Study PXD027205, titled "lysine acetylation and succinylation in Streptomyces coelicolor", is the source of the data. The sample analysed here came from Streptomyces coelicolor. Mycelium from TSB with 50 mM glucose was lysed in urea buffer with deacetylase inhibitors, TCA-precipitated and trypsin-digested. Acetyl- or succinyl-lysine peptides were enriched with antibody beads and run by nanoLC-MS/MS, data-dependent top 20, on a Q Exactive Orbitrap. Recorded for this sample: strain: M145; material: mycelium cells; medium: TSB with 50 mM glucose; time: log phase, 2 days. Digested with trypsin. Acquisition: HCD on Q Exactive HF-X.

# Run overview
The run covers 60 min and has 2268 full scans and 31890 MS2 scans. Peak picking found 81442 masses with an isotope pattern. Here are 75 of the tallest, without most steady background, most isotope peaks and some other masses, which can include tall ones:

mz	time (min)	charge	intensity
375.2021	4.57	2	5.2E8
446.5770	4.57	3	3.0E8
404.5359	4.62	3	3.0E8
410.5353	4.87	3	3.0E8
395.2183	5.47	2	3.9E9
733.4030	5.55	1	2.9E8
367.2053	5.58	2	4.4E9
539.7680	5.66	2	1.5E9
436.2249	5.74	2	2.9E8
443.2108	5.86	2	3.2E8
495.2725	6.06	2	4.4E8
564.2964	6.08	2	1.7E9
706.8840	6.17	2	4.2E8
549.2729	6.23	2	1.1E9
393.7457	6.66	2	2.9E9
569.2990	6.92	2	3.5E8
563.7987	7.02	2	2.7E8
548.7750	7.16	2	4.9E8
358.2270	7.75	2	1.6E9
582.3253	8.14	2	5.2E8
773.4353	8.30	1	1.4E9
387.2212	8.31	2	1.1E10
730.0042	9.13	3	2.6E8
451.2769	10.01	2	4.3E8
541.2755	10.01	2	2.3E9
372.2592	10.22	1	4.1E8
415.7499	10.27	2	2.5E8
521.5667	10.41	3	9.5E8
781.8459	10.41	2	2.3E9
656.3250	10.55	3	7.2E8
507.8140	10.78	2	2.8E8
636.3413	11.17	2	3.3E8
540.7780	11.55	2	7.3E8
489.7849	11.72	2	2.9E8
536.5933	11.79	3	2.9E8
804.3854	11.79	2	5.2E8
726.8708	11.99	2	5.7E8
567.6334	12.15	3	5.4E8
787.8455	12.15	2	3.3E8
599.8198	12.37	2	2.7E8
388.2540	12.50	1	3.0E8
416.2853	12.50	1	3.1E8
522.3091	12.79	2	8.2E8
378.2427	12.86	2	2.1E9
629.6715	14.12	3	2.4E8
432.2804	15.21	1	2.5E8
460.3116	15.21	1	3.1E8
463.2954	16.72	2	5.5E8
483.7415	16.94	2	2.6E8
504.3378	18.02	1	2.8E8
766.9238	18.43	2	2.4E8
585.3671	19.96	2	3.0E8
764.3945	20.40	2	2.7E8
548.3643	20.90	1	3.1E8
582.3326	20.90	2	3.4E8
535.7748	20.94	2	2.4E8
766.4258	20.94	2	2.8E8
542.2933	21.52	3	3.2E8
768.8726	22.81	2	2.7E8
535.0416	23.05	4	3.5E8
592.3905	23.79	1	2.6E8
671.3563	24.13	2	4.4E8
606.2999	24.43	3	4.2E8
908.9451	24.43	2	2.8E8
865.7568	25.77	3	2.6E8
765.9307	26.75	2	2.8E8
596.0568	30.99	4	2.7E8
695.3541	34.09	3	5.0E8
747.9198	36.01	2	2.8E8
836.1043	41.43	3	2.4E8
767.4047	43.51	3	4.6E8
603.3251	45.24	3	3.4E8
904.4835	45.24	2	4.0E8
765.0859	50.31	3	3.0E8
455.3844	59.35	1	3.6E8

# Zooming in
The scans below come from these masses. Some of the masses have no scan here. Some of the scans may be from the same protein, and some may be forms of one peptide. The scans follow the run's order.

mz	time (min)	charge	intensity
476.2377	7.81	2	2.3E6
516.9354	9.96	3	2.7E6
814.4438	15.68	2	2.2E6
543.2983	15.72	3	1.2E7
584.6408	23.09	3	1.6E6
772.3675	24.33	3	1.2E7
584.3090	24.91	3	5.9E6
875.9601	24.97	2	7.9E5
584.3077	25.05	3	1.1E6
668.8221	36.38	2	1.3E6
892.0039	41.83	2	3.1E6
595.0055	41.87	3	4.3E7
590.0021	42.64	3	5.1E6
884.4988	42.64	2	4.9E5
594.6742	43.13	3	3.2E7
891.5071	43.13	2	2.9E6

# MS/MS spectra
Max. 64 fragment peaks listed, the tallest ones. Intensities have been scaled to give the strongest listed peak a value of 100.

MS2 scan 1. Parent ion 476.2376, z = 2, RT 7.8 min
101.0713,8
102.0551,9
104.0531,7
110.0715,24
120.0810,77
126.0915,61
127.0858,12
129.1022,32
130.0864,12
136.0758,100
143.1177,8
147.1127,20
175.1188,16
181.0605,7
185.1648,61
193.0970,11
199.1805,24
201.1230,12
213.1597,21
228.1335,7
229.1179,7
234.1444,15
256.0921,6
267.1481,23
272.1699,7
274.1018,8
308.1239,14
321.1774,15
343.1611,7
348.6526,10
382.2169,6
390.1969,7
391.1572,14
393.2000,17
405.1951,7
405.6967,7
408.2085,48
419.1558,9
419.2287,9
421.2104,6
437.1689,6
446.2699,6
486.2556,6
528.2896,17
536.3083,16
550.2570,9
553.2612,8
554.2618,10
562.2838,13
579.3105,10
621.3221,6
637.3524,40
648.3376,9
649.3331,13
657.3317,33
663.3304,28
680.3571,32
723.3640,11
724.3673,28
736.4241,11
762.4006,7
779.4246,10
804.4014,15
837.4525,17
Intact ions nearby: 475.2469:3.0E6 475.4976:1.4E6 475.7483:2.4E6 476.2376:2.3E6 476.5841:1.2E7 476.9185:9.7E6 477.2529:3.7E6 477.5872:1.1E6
Marked peaks:
| m/z | ion |
|---|---|
| 175.1188 | y1 +R |
| 272.1699 | y2 +P |
| 528.2896 | y4 +QQ |
| 657.3317 | y5 +E |
| 804.4014 | y6 +F |
| 382.2169 | y3-H2O |
| 267.1481 | a2 |
| 101.0713 | imm. Q |
| 102.0551 | imm. E |
| 120.0810 | imm. F |
Rank 1: FFEQQPR [good, 85%]

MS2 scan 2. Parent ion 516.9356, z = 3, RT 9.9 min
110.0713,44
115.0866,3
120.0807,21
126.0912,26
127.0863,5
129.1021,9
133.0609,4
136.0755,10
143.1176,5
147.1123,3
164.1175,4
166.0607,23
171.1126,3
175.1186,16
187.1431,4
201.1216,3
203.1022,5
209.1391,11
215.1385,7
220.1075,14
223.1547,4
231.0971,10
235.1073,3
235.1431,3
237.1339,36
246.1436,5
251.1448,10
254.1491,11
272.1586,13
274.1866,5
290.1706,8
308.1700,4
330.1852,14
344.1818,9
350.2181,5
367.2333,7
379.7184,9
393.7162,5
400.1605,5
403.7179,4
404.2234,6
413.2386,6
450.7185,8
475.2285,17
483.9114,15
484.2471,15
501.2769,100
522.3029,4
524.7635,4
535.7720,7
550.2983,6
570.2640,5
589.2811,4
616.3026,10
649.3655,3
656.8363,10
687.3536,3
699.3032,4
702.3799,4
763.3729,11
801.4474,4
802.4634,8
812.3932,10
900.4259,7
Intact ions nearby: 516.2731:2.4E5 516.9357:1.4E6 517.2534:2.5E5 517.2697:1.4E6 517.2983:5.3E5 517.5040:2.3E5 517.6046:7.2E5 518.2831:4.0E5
Marked peaks:
| m/z | ion |
|---|---|
| 175.1186 | y1 +R |
| 404.2234 | y4 +GTA |
| 501.2769 | y5 +P |
| 251.1448 | y5++ |
| 616.3026 | y6 +D |
| 763.3729 | y7 +F |
| 900.4259 | y8 +H |
| 450.7185 | y8++ |
| 535.7720 | y9++ +K[+42.0106] |
| 656.8363 | y11++ +LE |
| 483.9114 | y12+++ +H |
| 237.1339 | b2 +VH |
| 350.2181 | b3 +L |
| 649.3655 | b5 +EK[+42.0106] |
| 393.7162 | b6++ +H |
| 524.7635 | b8++ +FD |
| 484.2471 | y5-NH3 |
| 209.1391 | a2 |
| 308.1700 | K[+42.0106]H internal |
| 400.1605 | HFD internal |
| 413.2386 | LEK[+42.0106] internal |
| 550.2983 | HLEK[+42.0106] internal |
| 570.2640 | K[+42.0106]HFD internal |
| 110.0713 | imm. H |
| 120.0807 | imm. F |
| 126.0912 | imm. K(ac)-NH3 |
| 143.1176 | imm. K(ac) |
Rank 1: VHLEK[+42.0106]HFDPGTAR [firm, 99%]

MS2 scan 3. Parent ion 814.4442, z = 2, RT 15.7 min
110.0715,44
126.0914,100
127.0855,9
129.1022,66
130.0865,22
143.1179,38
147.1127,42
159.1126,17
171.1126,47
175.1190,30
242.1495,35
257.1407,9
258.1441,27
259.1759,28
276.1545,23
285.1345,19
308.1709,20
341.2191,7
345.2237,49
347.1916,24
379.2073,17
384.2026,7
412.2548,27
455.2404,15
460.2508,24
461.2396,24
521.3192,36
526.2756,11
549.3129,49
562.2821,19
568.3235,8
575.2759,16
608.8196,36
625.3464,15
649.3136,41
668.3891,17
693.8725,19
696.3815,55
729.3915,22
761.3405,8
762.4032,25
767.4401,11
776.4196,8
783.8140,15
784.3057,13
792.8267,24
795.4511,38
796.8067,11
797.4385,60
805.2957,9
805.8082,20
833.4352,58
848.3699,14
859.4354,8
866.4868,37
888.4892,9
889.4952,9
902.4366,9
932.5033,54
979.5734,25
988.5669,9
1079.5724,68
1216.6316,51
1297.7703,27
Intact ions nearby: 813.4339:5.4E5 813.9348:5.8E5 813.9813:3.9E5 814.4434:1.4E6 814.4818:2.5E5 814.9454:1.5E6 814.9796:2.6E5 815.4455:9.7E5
Marked peaks:
| m/z | ion |
|---|---|
| 147.1127 | y1 +K |
| 276.1545 | y2 +E |
| 347.1916 | y3 +A |
| 461.2396 | y4 +N |
| 562.2821 | y5 +T |
| 649.3136 | y6 +S |
| 762.4032 | y7 +L |
| 833.4352 | y8 +A |
| 932.5033 | y9 +V |
| 1079.5724 | y10 +F |
| 1216.6316 | y11 +H |
| 608.8196 | y11++ |
| 693.8725 | y12++ +K[+42.0106] |
| 729.3915 | y13++ +A |
| 171.1126 | b2 +AV |
| 242.1495 | b3 +A |
| 412.2548 | b4 +K[+42.0106] |
| 549.3129 | b5 +H |
| 696.3815 | b6 +F |
| 795.4511 | b7 +V |
| 866.4868 | b8 +A |
| 979.5734 | b9 +L |
| 129.1022 | y1-H2O |
| 130.0865 | y1-NH3 |
| 258.1441 | y2-H2O |
| 143.1179 | a2 |
| 521.3192 | a5 |
| 668.3891 | a6 |
| 257.1407 | HF-CO internal |
| 285.1345 | HF internal |
| 308.1709 | K[+42.0106]H internal |
| 341.2191 | VAK[+42.0106] internal |
| 379.2073 | AK[+42.0106]H internal |
| 384.2026 | HFV internal |
| 455.2404 | K[+42.0106]HF internal |
| 526.2756 | AK[+42.0106]HF internal |
| 110.0715 | imm. H |
| 126.0914 | imm. K(ac)-NH3 |
Rank 1: AVAK[+42.0106]HFVALSTNAEK [firm, 99%]

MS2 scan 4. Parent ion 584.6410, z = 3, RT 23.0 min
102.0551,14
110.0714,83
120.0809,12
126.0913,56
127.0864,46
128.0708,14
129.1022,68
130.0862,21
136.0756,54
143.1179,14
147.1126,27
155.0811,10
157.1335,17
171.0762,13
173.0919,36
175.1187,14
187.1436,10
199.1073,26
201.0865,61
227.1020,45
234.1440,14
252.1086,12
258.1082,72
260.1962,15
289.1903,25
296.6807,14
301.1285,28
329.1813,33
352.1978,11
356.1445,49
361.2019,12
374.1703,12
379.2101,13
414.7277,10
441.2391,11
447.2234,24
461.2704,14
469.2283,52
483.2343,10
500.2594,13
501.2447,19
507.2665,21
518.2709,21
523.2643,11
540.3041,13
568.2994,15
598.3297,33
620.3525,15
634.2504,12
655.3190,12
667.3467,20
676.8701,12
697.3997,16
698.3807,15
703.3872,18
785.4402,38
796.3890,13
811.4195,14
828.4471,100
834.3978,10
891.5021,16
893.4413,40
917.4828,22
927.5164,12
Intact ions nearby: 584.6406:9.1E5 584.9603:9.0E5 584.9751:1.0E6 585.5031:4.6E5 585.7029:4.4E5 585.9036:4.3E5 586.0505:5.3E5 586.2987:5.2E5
Marked peaks:
| m/z | ion |
|---|---|
| 175.1187 | y1 +R |
| 828.4471 | y6 |
| 414.7277 | y6++ |
| 927.5164 | y7 +V |
| 201.0865 | b2 +AE |
| 258.1082 | b3 +G |
| 811.4195 | y6-NH3 |
| 173.0919 | a2 |
| 356.1445 | PEE internal |
| 469.2283 | PEEL internal |
| 507.2665 | PHK[+43.0058]T internal |
| 568.2994 | PEELV internal |
| 102.0551 | imm. E |
| 110.0714 | imm. H |
| 120.0809 | imm. F |
Rank 1: AEGVPEELVPHK[+43.0058]TFR [tentative, 40%]

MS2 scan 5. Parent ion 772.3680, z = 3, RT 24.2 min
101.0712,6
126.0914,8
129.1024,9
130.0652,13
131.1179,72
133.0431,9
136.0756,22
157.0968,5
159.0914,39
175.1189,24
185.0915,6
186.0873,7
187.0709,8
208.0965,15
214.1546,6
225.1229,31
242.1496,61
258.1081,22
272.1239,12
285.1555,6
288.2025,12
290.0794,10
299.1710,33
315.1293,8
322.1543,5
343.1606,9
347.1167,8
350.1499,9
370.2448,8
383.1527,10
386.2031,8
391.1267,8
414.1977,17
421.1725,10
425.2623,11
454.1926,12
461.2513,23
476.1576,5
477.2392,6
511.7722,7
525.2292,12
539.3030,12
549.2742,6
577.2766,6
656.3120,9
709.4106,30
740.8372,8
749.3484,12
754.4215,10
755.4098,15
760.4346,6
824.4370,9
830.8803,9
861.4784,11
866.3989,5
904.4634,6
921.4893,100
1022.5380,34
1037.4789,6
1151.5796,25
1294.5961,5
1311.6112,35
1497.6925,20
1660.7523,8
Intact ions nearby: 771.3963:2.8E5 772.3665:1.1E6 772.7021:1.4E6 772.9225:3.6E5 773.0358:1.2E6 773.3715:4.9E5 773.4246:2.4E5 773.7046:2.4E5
Marked peaks:
| m/z | ion |
|---|---|
| 175.1189 | y1 +R |
| 288.2025 | y2 +L |
| 425.2623 | y3 +H |
| 539.3030 | y4 +N |
| 709.4106 | y5 +K[+42.0106] |
| 824.4370 | y6 +D |
| 921.4893 | y7 +P |
| 461.2513 | y7++ |
| 1022.5380 | y8 +T |
| 511.7722 | y8++ |
| 1151.5796 | y9 +E |
| 1311.6112 | y10 +C[+57.0215] |
| 656.3120 | y10++ |
| 1497.6925 | y11 +W |
| 749.3484 | y11++ |
| 1660.7523 | y12 +Y |
| 830.8803 | y12++ |
| 866.3989 | y13++ +A |
| 1037.4789 | y17++ |
| 242.1496 | b2 +LQ |
| 299.1710 | b3 +G |
| 904.4634 | y7-NH3 |
| 740.8372 | y11-NH3++ |
| 225.1229 | b2-NH3 |
| 214.1546 | a2 |
| 129.1024 | GV-CO internal |
| 157.0968 | GV internal |
| 186.0873 | QG internal |
| 187.0709 | DA internal |
| 258.1081 | DAA internal |
| 272.1239 | GVD internal |
| 285.1555 | K[+42.0106]N internal |
| 290.0794 | C[+57.0215]E internal |
| 322.1543 | YW-CO internal |
| 343.1606 | GVDA internal |
| 347.1167 | WC[+57.0215] internal |
| 350.1499 | YW internal |
| 391.1267 | C[+57.0215]ET internal |
| 421.1725 | DAAY internal |
| 476.1576 | WC[+57.0215]E internal |
| 101.0712 | imm. Q |
| 126.0914 | imm. K(ac)-NH3 |
| 133.0431 | imm. C(cam) |
| 136.0756 | imm. Y |
| 159.0914 | imm. W |
Rank 1: LQGVDAAYWC[+57.0215]ETPDK[+42.0106]NHLR [firm, 99%]

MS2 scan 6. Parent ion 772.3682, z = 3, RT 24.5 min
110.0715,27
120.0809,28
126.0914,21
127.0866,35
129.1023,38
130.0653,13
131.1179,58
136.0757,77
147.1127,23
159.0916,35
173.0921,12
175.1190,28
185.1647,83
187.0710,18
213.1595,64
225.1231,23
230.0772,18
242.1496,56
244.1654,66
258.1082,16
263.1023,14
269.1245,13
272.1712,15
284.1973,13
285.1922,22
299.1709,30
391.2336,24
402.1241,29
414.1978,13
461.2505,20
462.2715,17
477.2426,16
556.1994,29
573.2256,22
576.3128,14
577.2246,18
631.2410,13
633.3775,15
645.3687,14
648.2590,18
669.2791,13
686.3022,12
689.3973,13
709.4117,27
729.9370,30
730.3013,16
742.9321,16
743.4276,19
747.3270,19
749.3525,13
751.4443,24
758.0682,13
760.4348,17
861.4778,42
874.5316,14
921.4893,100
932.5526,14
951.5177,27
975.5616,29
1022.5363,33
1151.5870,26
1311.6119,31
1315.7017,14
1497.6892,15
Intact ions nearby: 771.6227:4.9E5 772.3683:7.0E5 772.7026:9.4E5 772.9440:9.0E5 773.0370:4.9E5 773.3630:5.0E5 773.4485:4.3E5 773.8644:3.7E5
The same precursor as scan 5 and at about the same time. Shared peaks include that scan's y5, y7, y7++, y8, y9, y10, y11 and y11++.
Marked peaks:
| m/z | ion |
|---|---|
| 175.1190 | y1 +R |
| 709.4117 | y5 |
| 921.4893 | y7 +PD |
| 461.2505 | y7++ |
| 1022.5363 | y8 +T |
| 1151.5870 | y9 +E |
| 1311.6119 | y10 +C[+57.0215] |
| 1497.6892 | y11 +W |
| 749.3525 | y11++ |
| 242.1496 | b2 +LQ |
| 299.1709 | b3 +G |
| 225.1231 | b2-NH3 |
| 258.1082 | DAA internal |
| 110.0715 | imm. H |
| 126.0914 | imm. K(ac)-NH3 |
| 136.0757 | imm. Y |
| 159.0916 | imm. W |
Rank 1: LQGVDAAYWC[+57.0215]ETPDK[+42.0106]NHLR [firm, 99%]

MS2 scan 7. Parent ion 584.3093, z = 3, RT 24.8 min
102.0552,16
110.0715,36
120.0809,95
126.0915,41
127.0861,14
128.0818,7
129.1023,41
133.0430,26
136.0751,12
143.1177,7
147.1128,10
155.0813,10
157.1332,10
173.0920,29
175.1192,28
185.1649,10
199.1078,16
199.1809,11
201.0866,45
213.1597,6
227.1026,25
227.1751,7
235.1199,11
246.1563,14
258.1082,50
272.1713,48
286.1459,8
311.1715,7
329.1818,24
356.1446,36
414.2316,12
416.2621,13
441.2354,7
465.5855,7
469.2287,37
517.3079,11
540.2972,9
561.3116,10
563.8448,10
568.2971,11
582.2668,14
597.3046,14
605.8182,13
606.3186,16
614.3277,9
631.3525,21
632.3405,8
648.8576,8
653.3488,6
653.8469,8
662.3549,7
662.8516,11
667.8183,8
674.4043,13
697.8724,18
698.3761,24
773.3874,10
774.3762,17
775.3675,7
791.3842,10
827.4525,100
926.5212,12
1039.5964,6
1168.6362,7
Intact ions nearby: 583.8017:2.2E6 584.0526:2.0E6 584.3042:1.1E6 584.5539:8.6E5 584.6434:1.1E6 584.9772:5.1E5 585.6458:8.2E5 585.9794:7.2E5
Marked peaks:
| m/z | ion |
|---|---|
| 175.1192 | y1 +R |
| 827.4525 | y6 |
| 414.2316 | y6++ |
| 926.5212 | y7 +V |
| 1039.5964 | y8 +L |
| 1168.6362 | y9 +E |
| 697.8724 | y11++ +PE |
| 201.0866 | b2 +AE |
| 258.1082 | b3 +G |
| 173.0920 | a2 |
| 356.1446 | PEE internal |
| 469.2287 | PEEL internal |
| 568.2971 | PEELV internal |
| 102.0552 | imm. E |
| 110.0715 | imm. H |
| 120.0809 | imm. F |
| 126.0915 | imm. K(ac)-NH3 |
| 143.1177 | imm. K(ac) |
| 698.3761 | y11++ iso1 |
Rank 1: AEGVPEELVPHK[+42.0106]TFR [firm, 99%]

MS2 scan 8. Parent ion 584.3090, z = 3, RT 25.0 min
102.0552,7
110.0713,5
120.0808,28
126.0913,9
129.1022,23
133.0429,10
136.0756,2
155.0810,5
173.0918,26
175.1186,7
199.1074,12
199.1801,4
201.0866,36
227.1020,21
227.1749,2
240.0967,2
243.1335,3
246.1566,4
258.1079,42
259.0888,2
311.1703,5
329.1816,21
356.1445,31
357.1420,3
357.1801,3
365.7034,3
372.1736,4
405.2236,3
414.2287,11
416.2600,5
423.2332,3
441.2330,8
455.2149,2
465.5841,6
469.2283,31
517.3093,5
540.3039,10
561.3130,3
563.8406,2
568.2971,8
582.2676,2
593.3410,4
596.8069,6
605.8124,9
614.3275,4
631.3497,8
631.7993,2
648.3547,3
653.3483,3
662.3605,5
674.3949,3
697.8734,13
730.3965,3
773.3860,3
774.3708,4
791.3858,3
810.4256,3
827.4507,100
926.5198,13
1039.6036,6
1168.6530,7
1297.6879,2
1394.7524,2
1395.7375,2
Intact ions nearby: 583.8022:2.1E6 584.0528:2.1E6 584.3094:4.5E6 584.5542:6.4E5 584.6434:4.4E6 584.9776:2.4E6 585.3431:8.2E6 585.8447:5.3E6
Same precursor as scan 7 and at about the same time. The peaks in common include that scan's b3, y1, y6, y6++, y7, y8, y9 and y11++.
Marked peaks:
| m/z | ion |
|---|---|
| 175.1186 | y1 +R |
| 423.2332 | y3 +TF |
| 593.3410 | y4 +K[+42.0106] |
| 730.3965 | y5 +H |
| 365.7034 | y5++ |
| 827.4507 | y6 +P |
| 414.2287 | y6++ |
| 926.5198 | y7 +V |
| 1039.6036 | y8 +L |
| 1168.6530 | y9 +E |
| 1297.6879 | y10 +E |
| 1394.7524 | y11 +P |
| 697.8734 | y11++ |
| 201.0866 | b2 +AE |
| 258.1079 | b3 +G |
| 357.1801 | b4 +V |
| 405.2236 | y3-H2O |
| 810.4256 | y6-NH3 |
| 240.0967 | b3-H2O |
| 173.0918 | a2 |
| 329.1816 | a4 |
| 199.1074 | PE-CO internal |
| 227.1020 | PE internal |
| 243.1335 | EL internal |
| 356.1445 | PEE internal |
| 372.1736 | EEL internal |
| 455.2149 | VPEE internal |
| 469.2283 | PEEL internal |
| 568.2971 | PEELV internal |
| 102.0552 | imm. E |
| 110.0713 | imm. H |
| 120.0808 | imm. F |
| 126.0913 | imm. K(ac)-NH3 |
Rank 1: AEGVPEELVPHK[+42.0106]TFR [firm, 99%]

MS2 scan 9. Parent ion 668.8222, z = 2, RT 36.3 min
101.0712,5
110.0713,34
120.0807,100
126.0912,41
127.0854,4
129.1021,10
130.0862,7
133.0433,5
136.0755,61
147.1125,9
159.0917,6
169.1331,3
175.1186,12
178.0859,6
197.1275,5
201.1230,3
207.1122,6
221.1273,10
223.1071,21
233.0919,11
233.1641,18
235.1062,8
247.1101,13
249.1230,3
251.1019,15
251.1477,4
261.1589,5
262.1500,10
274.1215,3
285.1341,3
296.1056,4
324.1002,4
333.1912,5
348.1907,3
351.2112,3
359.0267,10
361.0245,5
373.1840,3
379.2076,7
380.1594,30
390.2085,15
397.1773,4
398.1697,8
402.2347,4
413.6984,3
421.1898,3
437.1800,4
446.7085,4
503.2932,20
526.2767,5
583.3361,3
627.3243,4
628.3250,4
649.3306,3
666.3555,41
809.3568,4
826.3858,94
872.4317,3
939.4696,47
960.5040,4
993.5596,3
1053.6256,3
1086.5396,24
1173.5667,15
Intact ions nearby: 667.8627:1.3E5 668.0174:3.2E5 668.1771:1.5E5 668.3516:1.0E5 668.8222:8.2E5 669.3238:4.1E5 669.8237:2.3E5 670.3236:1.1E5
Marked peaks:
| m/z | ion |
|---|---|
| 175.1186 | y1 +R |
| 262.1500 | y2 +S |
| 390.2085 | y3 +Q |
| 503.2932 | y4 +L |
| 666.3555 | y5 +Y |
| 826.3858 | y6 +C[+57.0215] |
| 413.6984 | y6++ |
| 939.4696 | y7 +L |
| 1086.5396 | y8 +F |
| 1173.5667 | y9 +S |
| 251.1019 | b2 +YS |
| 398.1697 | b3 +F |
| 373.1840 | y3-NH3 |
| 649.3306 | y5-NH3 |
| 809.3568 | y6-NH3 |
| 233.0919 | b2-H2O |
| 380.1594 | b3-H2O |
| 223.1071 | a2 |
| 207.1122 | SF-CO internal |
| 233.1641 | FL-CO internal |
| 235.1062 | SF internal |
| 261.1589 | FL internal |
| 274.1215 | LC[+57.0215] internal |
| 296.1056 | C[+57.0215]Y-CO internal |
| 324.1002 | C[+57.0215]Y internal |
| 348.1907 | SFL internal |
| 421.1898 | FLC[+57.0215] internal |
| 101.0712 | imm. Q |
| 120.0807 | imm. F |
| 133.0433 | imm. C(cam) |
| 136.0755 | imm. Y |
Rank 1: YSFLC[+57.0215]YLQSR [firm, 99%]

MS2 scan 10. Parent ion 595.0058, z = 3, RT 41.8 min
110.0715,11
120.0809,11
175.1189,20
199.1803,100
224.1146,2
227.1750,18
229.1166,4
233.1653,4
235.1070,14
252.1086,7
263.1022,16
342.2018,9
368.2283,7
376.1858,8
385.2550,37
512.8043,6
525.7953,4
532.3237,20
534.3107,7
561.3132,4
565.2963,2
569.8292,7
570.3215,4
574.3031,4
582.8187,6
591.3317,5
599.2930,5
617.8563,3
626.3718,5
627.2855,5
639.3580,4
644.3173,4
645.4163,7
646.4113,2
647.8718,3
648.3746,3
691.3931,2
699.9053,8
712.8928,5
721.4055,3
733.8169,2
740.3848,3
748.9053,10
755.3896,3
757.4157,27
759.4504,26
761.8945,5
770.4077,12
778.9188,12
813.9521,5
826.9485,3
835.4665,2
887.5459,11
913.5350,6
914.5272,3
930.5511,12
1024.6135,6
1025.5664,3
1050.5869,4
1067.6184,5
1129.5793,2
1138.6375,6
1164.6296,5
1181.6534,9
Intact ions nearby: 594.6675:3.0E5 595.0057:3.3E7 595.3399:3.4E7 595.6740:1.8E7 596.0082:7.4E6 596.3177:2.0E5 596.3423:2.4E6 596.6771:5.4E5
Marked peaks:
| m/z | ion |
|---|---|
| 175.1189 | y1 +R |
| 385.2550 | y3 +PL |
| 532.3237 | y4 +F |
| 759.4504 | y6 +NL |
| 930.5511 | y7 +K[+43.0058] |
| 1067.6184 | y8 +H |
| 534.3107 | y8++ |
| 1181.6534 | y9 +N |
| 591.3317 | y9++ |
| 647.8718 | y10++ +I |
| 721.4055 | y11++ +F |
| 778.9188 | y12++ +D |
| 835.4665 | y13++ +I |
| 227.1750 | b2 +LI |
| 342.2018 | b3 +D |
| 368.2283 | y3-NH3 |
| 1050.5869 | y8-NH3 |
| 525.7953 | y8-NH3++ |
| 1164.6296 | y9-NH3 |
| 582.8187 | y9-NH3++ |
| 639.3580 | y10-NH3++ |
| 712.8928 | y11-NH3++ |
| 770.4077 | y12-NH3++ |
| 826.9485 | y13-NH3++ |
| 199.1803 | a2 |
| 224.1146 | NH-CO internal |
| 229.1166 | ID internal |
| 235.1070 | DF-CO internal |
| 252.1086 | NH internal |
| 263.1022 | DF internal |
| 376.1858 | IDF internal |
| 110.0715 | imm. H |
| 120.0809 | imm. F |
| 648.3746 | y10++ iso1 |
Rank 1: LIDFINHK[+43.0058]NLFPLR [good, 90%]

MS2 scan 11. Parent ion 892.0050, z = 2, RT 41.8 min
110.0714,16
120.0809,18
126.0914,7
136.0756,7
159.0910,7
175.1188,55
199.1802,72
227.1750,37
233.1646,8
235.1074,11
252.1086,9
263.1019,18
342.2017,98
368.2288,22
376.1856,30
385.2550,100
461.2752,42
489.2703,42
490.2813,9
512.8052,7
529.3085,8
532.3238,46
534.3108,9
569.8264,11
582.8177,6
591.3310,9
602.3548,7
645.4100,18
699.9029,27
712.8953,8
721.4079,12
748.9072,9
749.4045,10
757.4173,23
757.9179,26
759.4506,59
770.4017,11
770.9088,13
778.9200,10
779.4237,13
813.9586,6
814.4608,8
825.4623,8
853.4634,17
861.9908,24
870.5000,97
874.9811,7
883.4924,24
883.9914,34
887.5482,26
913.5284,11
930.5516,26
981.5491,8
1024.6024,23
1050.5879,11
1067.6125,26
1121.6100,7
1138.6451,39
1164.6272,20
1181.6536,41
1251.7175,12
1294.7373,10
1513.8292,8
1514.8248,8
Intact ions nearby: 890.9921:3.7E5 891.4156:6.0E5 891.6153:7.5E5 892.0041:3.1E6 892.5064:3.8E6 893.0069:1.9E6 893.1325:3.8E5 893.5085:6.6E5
Same neutral mass as scan 10, in a different charge state and at about the same time. Recurring here: that scan's y6, y7, y8, y8++, y9, y9++, y11++ and y12++.
Marked peaks:
| m/z | ion |
|---|---|
| 175.1188 | y1 +R |
| 385.2550 | y3 +PL |
| 532.3238 | y4 +F |
| 645.4100 | y5 +L |
| 759.4506 | y6 +N |
| 930.5516 | y7 +K[+43.0058] |
| 1067.6125 | y8 +H |
| 534.3108 | y8++ |
| 1181.6536 | y9 +N |
| 591.3310 | y9++ |
| 1294.7373 | y10 +I |
| 721.4079 | y11++ +F |
| 778.9200 | y12++ +D |
| 227.1750 | b2 +LI |
| 342.2017 | b3 +D |
| 489.2703 | b4 +F |
| 602.3548 | b5 +I |
| 853.4634 | b7 +NH |
| 368.2288 | y3-NH3 |
| 913.5284 | y7-NH3 |
| 1050.5879 | y8-NH3 |
| 1164.6272 | y9-NH3 |
| 582.8177 | y9-NH3++ |
| 712.8953 | y11-NH3++ |
| 770.4017 | y12-NH3++ |
| 199.1802 | a2 |
| 461.2752 | a4 |
| 825.4623 | a7 |
| 883.4924 | parent-NH3++ |
| 235.1074 | DF-CO internal |
| 252.1086 | NH internal |
| 263.1019 | DF internal |
| 376.1856 | IDF internal |
| 110.0714 | imm. H |
| 120.0809 | imm. F |
| 770.9088 | y12-NH3++ iso1 |
| 779.4237 | y12++ iso1 |
| 883.9914 | parent-NH3++ iso1 |
Rank 1: LIDFINHK[+43.0058]NLFPLR [good, 90%]

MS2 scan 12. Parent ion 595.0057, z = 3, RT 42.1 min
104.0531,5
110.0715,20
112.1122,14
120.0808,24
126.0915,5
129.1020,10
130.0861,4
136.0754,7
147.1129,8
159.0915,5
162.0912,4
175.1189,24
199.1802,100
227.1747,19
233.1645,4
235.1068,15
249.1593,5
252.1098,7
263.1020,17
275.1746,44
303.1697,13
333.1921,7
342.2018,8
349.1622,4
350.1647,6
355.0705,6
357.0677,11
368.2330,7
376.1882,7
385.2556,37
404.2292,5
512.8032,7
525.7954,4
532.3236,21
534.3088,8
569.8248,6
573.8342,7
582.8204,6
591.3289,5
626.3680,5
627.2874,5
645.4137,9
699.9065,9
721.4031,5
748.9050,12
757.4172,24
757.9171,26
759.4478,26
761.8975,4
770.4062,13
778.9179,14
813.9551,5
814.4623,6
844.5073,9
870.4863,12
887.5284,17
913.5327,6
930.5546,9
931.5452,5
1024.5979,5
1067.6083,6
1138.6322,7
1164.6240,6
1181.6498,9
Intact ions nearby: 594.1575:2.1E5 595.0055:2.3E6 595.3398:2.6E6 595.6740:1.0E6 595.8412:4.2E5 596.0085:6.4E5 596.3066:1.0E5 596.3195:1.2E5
The same neutral mass as scan 11, at another charge and at about the same time. Recurring here: scan 11's y6, y7, y8, y8++, y9, y9++, y11++ and y12++.
Marked peaks:
| m/z | ion |
|---|---|
| 175.1189 | y1 +R |
| 385.2556 | y3 +PL |
| 532.3236 | y4 +F |
| 645.4137 | y5 +L |
| 759.4478 | y6 +N |
| 930.5546 | y7 +K[+43.0058] |
| 1067.6083 | y8 +H |
| 534.3088 | y8++ |
| 1181.6498 | y9 +N |
| 591.3289 | y9++ |
| 721.4031 | y11++ +FI |
| 778.9179 | y12++ +D |
| 227.1747 | b2 +LI |
| 342.2018 | b3 +D |
| 368.2330 | y3-NH3 |
| 913.5327 | y7-NH3 |
| 525.7954 | y8-NH3++ |
| 1164.6240 | y9-NH3 |
| 582.8204 | y9-NH3++ |
| 770.4062 | y12-NH3++ |
| 199.1802 | a2 |
| 235.1068 | DF-CO internal |
| 252.1098 | NH internal |
| 263.1020 | DF internal |
| 376.1882 | IDF internal |
| 110.0715 | imm. H |
| 120.0808 | imm. F |
Rank 1: LIDFINHK[+43.0058]NLFPLR [good, 90%]

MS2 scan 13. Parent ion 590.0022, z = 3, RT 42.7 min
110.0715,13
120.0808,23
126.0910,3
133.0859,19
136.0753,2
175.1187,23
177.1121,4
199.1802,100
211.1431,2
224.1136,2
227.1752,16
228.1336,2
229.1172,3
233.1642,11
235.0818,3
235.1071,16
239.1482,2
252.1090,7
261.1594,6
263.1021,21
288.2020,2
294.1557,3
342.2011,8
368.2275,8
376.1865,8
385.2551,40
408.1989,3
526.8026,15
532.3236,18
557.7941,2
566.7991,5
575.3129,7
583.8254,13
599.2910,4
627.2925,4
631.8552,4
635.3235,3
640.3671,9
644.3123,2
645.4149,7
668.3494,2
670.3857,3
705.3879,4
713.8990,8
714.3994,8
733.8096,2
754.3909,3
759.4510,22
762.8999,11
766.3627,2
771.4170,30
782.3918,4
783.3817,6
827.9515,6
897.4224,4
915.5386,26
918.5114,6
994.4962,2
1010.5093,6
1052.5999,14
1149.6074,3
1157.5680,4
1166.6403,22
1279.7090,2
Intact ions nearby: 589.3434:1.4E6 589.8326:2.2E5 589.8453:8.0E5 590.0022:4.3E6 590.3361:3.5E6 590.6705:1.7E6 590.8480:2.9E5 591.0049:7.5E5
Against scan 12, the neutral mass is about 15.01 Da lighter. Shared peaks include scan 12's b2, b3, y1, y3, y4 and y6. Shifted by that mass, divided by the ion's charge: scan 12's y7 to 915.5386, y8 to 1052.5999, y8++ to 526.8026, y9 to 1166.6403, y9++ to 583.8254.
Marked peaks:
| m/z | ion |
|---|---|
| 175.1187 | y1 +R |
| 288.2020 | y2 +L |
| 385.2551 | y3 +P |
| 532.3236 | y4 +F |
| 759.4510 | y6 +NL |
| 915.5386 | y7 +K[+27.9949] |
| 1052.5999 | y8 +H |
| 526.8026 | y8++ |
| 1166.6403 | y9 +N |
| 583.8254 | y9++ |
| 640.3671 | y10++ +I |
| 713.8990 | y11++ +F |
| 771.4170 | y12++ +D |
| 827.9515 | y13++ +I |
| 227.1752 | b2 +LI |
| 342.2011 | b3 +D |
| 368.2275 | y3-NH3 |
| 1149.6074 | y9-NH3 |
| 575.3129 | y9-NH3++ |
| 631.8552 | y10-NH3++ |
| 705.3879 | y11-NH3++ |
| 762.8999 | y12-NH3++ |
| 199.1802 | a2 |
| 211.1431 | PL internal |
| 224.1136 | NH-CO internal |
| 228.1336 | IN internal |
| 229.1172 | ID internal |
| 233.1642 | FI-CO internal |
| 235.1071 | DF-CO internal |
| 252.1090 | NH internal |
| 261.1594 | FI internal |
| 263.1021 | DF internal |
| 294.1557 | HK[+27.9949] internal |
| 376.1865 | IDF internal |
| 408.1989 | NHK[+27.9949] internal |
| 110.0715 | imm. H |
| 120.0808 | imm. F |
| 714.3994 | y11++ iso1 |
Rank 1: LIDFINHK[+27.9949]NLFPLR [good, 90%]

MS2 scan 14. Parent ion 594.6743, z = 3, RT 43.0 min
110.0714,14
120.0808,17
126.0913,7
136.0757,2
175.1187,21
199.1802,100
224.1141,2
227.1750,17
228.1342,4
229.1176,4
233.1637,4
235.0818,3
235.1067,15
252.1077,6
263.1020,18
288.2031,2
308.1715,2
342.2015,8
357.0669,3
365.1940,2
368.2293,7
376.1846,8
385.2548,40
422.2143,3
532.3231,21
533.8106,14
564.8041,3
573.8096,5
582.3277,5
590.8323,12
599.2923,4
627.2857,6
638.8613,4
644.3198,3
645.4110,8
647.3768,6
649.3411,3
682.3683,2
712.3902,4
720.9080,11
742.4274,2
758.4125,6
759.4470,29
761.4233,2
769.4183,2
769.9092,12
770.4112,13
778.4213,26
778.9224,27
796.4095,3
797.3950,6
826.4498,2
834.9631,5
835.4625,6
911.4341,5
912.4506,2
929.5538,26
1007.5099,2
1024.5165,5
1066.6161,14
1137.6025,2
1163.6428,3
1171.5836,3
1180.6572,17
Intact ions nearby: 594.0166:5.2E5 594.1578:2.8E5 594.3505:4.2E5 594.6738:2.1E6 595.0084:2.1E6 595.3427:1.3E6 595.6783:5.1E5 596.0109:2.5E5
Compared with scan 12, the neutral mass is about 0.99 Da lighter. Recurring here: scan 12's b2, b3, y1, y3, y4, y5 and y6. Shifted by that mass, divided by the ion's charge: scan 12's y7 to 929.5538, y8 to 1066.6161, y8++ to 533.8106, y9 to 1180.6572, y9++ to 590.8323.
Marked peaks:
| m/z | ion |
|---|---|
| 175.1187 | y1 +R |
| 288.2031 | y2 +L |
| 385.2548 | y3 +P |
| 532.3231 | y4 +F |
| 645.4110 | y5 +L |
| 759.4470 | y6 +N |
| 929.5538 | y7 +K[+42.0106] |
| 1066.6161 | y8 +H |
| 533.8106 | y8++ |
| 1180.6572 | y9 +N |
| 590.8323 | y9++ |
| 647.3768 | y10++ +I |
| 720.9080 | y11++ +F |
| 778.4213 | y12++ +D |
| 834.9631 | y13++ +I |
| 227.1750 | b2 +LI |
| 342.2015 | b3 +D |
| 1137.6025 | b9 |
| 368.2293 | y3-NH3 |
| 742.4274 | y6-NH3 |
| 638.8613 | y10-NH3++ |
| 712.3902 | y11-NH3++ |
| 769.4183 | y12-H2O++ |
| 769.9092 | y12-NH3++ |
| 826.4498 | y13-NH3++ |
| 199.1802 | a2 |
| 224.1141 | NH-CO internal |
| 228.1342 | IN internal |
| 229.1176 | ID internal |
| 235.1067 | DF-CO internal |
| 252.1077 | NH internal |
| 263.1020 | DF internal |
| 308.1715 | HK[+42.0106] internal |
| 365.1940 | INH internal |
| 376.1846 | IDF internal |
| 422.2143 | NHK[+42.0106] internal |
| 110.0714 | imm. H |
| 120.0808 | imm. F |
| 126.0913 | imm. K(ac)-NH3 |
| 770.4112 | y12-NH3++ iso1 |
| 778.9224 | y12++ iso1 |
| 835.4625 | y13++ iso1 |
Rank 1: LIDFINHK[+42.0106]NLFPLR [firm, 99%]

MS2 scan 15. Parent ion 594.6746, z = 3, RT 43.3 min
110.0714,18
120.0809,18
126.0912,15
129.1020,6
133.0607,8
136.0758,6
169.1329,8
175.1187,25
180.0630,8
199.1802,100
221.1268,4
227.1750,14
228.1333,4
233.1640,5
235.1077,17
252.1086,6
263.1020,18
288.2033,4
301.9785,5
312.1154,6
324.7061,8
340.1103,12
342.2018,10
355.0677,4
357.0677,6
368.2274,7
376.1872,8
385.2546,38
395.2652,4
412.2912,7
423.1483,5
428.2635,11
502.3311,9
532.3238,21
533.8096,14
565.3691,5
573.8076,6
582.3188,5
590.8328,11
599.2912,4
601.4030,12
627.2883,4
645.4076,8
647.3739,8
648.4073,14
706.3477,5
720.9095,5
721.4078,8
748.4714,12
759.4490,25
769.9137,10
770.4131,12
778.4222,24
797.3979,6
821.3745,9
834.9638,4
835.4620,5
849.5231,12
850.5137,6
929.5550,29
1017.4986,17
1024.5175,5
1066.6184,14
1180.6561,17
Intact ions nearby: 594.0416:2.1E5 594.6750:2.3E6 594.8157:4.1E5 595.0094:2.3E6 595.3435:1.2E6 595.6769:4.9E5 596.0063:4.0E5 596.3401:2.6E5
The same precursor as scan 14 and at about the same time. Recurring here: that scan's y8, y8++, y9, y9++, y10++, y11++, y12++ and y13++.
Marked peaks:
| m/z | ion |
|---|---|
| 175.1187 | y1 +R |
| 288.2033 | y2 +L |
| 385.2546 | y3 +P |
| 532.3238 | y4 +F |
| 645.4076 | y5 +L |
| 759.4490 | y6 +N |
| 929.5550 | y7 +K[+42.0106] |
| 1066.6184 | y8 +H |
| 533.8096 | y8++ |
| 1180.6561 | y9 +N |
| 590.8328 | y9++ |
| 647.3739 | y10++ +I |
| 720.9095 | y11++ +F |
| 778.4222 | y12++ +D |
| 834.9638 | y13++ +I |
| 227.1750 | b2 +LI |
| 342.2018 | b3 +D |
| 368.2274 | y3-NH3 |
| 582.3188 | y9-NH3++ |
| 769.9137 | y12-NH3++ |
| 199.1802 | a2 |
| 228.1333 | IN internal |
| 235.1077 | DF-CO internal |
| 252.1086 | NH internal |
| 263.1020 | DF internal |
| 376.1872 | IDF internal |
| 110.0714 | imm. H |
| 120.0809 | imm. F |
| 126.0912 | imm. K(ac)-NH3 |
| 721.4078 | y11++ iso1 |
| 770.4131 | y12-NH3++ iso1 |
| 835.4620 | y13++ iso1 |
Rank 1: LIDFINHK[+42.0106]NLFPLR [firm, 99%]

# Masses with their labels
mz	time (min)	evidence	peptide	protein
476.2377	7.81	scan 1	FFEQQPR	L-lysine N6-monooxygenase MbtG (Q9RK08)
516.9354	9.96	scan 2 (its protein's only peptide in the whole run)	VHLEK[+42.0106]HFDPGTAR	TetR-family transcriptional regulatory protein (Q93J02) (rests on one peptide)
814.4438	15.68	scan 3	AVAK[+42.0106]HFVALSTNAEK	pgi1 (or a close relative)
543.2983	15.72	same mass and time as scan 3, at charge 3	AVAK[+42.0106]HFVALSTNAEK	pgi1 (or a close relative)
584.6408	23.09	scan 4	AEGVPEELVPHK[+43.0058]TFR (only a guess)	pgi1, if the peptide is right
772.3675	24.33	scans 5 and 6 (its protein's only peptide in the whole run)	LQGVDAAYWC[+57.0215]ETPDK[+42.0106]NHLR	DUF5926 domain-containing protein (Q93J33) (rests on one peptide)
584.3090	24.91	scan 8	AEGVPEELVPHK[+42.0106]TFR	pgi1
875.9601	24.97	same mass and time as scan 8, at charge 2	AEGVPEELVPHK[+42.0106]TFR	pgi1
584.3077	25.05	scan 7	AEGVPEELVPHK[+42.0106]TFR	pgi1
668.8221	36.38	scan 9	YSFLC[+57.0215]YLQSR	L-lysine N6-monooxygenase MbtG (Q9RK08)
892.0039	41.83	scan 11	LIDFINHK[+43.0058]NLFPLR	L-lysine N6-monooxygenase MbtG (Q9RK08)
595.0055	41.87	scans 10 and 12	LIDFINHK[+43.0058]NLFPLR	L-lysine N6-monooxygenase MbtG (Q9RK08)
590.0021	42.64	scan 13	LIDFINHK[+27.9949]NLFPLR	L-lysine N6-monooxygenase MbtG (Q9RK08)
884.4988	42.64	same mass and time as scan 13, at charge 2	LIDFINHK[+27.9949]NLFPLR	L-lysine N6-monooxygenase MbtG (Q9RK08)
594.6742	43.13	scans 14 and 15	LIDFINHK[+42.0106]NLFPLR	L-lysine N6-monooxygenase MbtG (Q9RK08)
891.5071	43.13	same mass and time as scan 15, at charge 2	LIDFINHK[+42.0106]NLFPLR	L-lysine N6-monooxygenase MbtG (Q9RK08)

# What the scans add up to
- Scans 1, 9, 10, 11, 12, 13, 14 and 15: 3 peptides of L-lysine N6-monooxygenase MbtG (SCO0498, Q9RK08). These scans cover residues 48-54, 86-95 and 98-111 of its 451 residues.
- Scans 3, 7 and 8: 2 peptides of Glucose-6-phosphate isomerase 1 (pgi1, O88015). These scans cover residues 238-252 and 449-463 of its 550 residues. 1 of the peptides could also come from a close relative. Scan 4 may belong here too.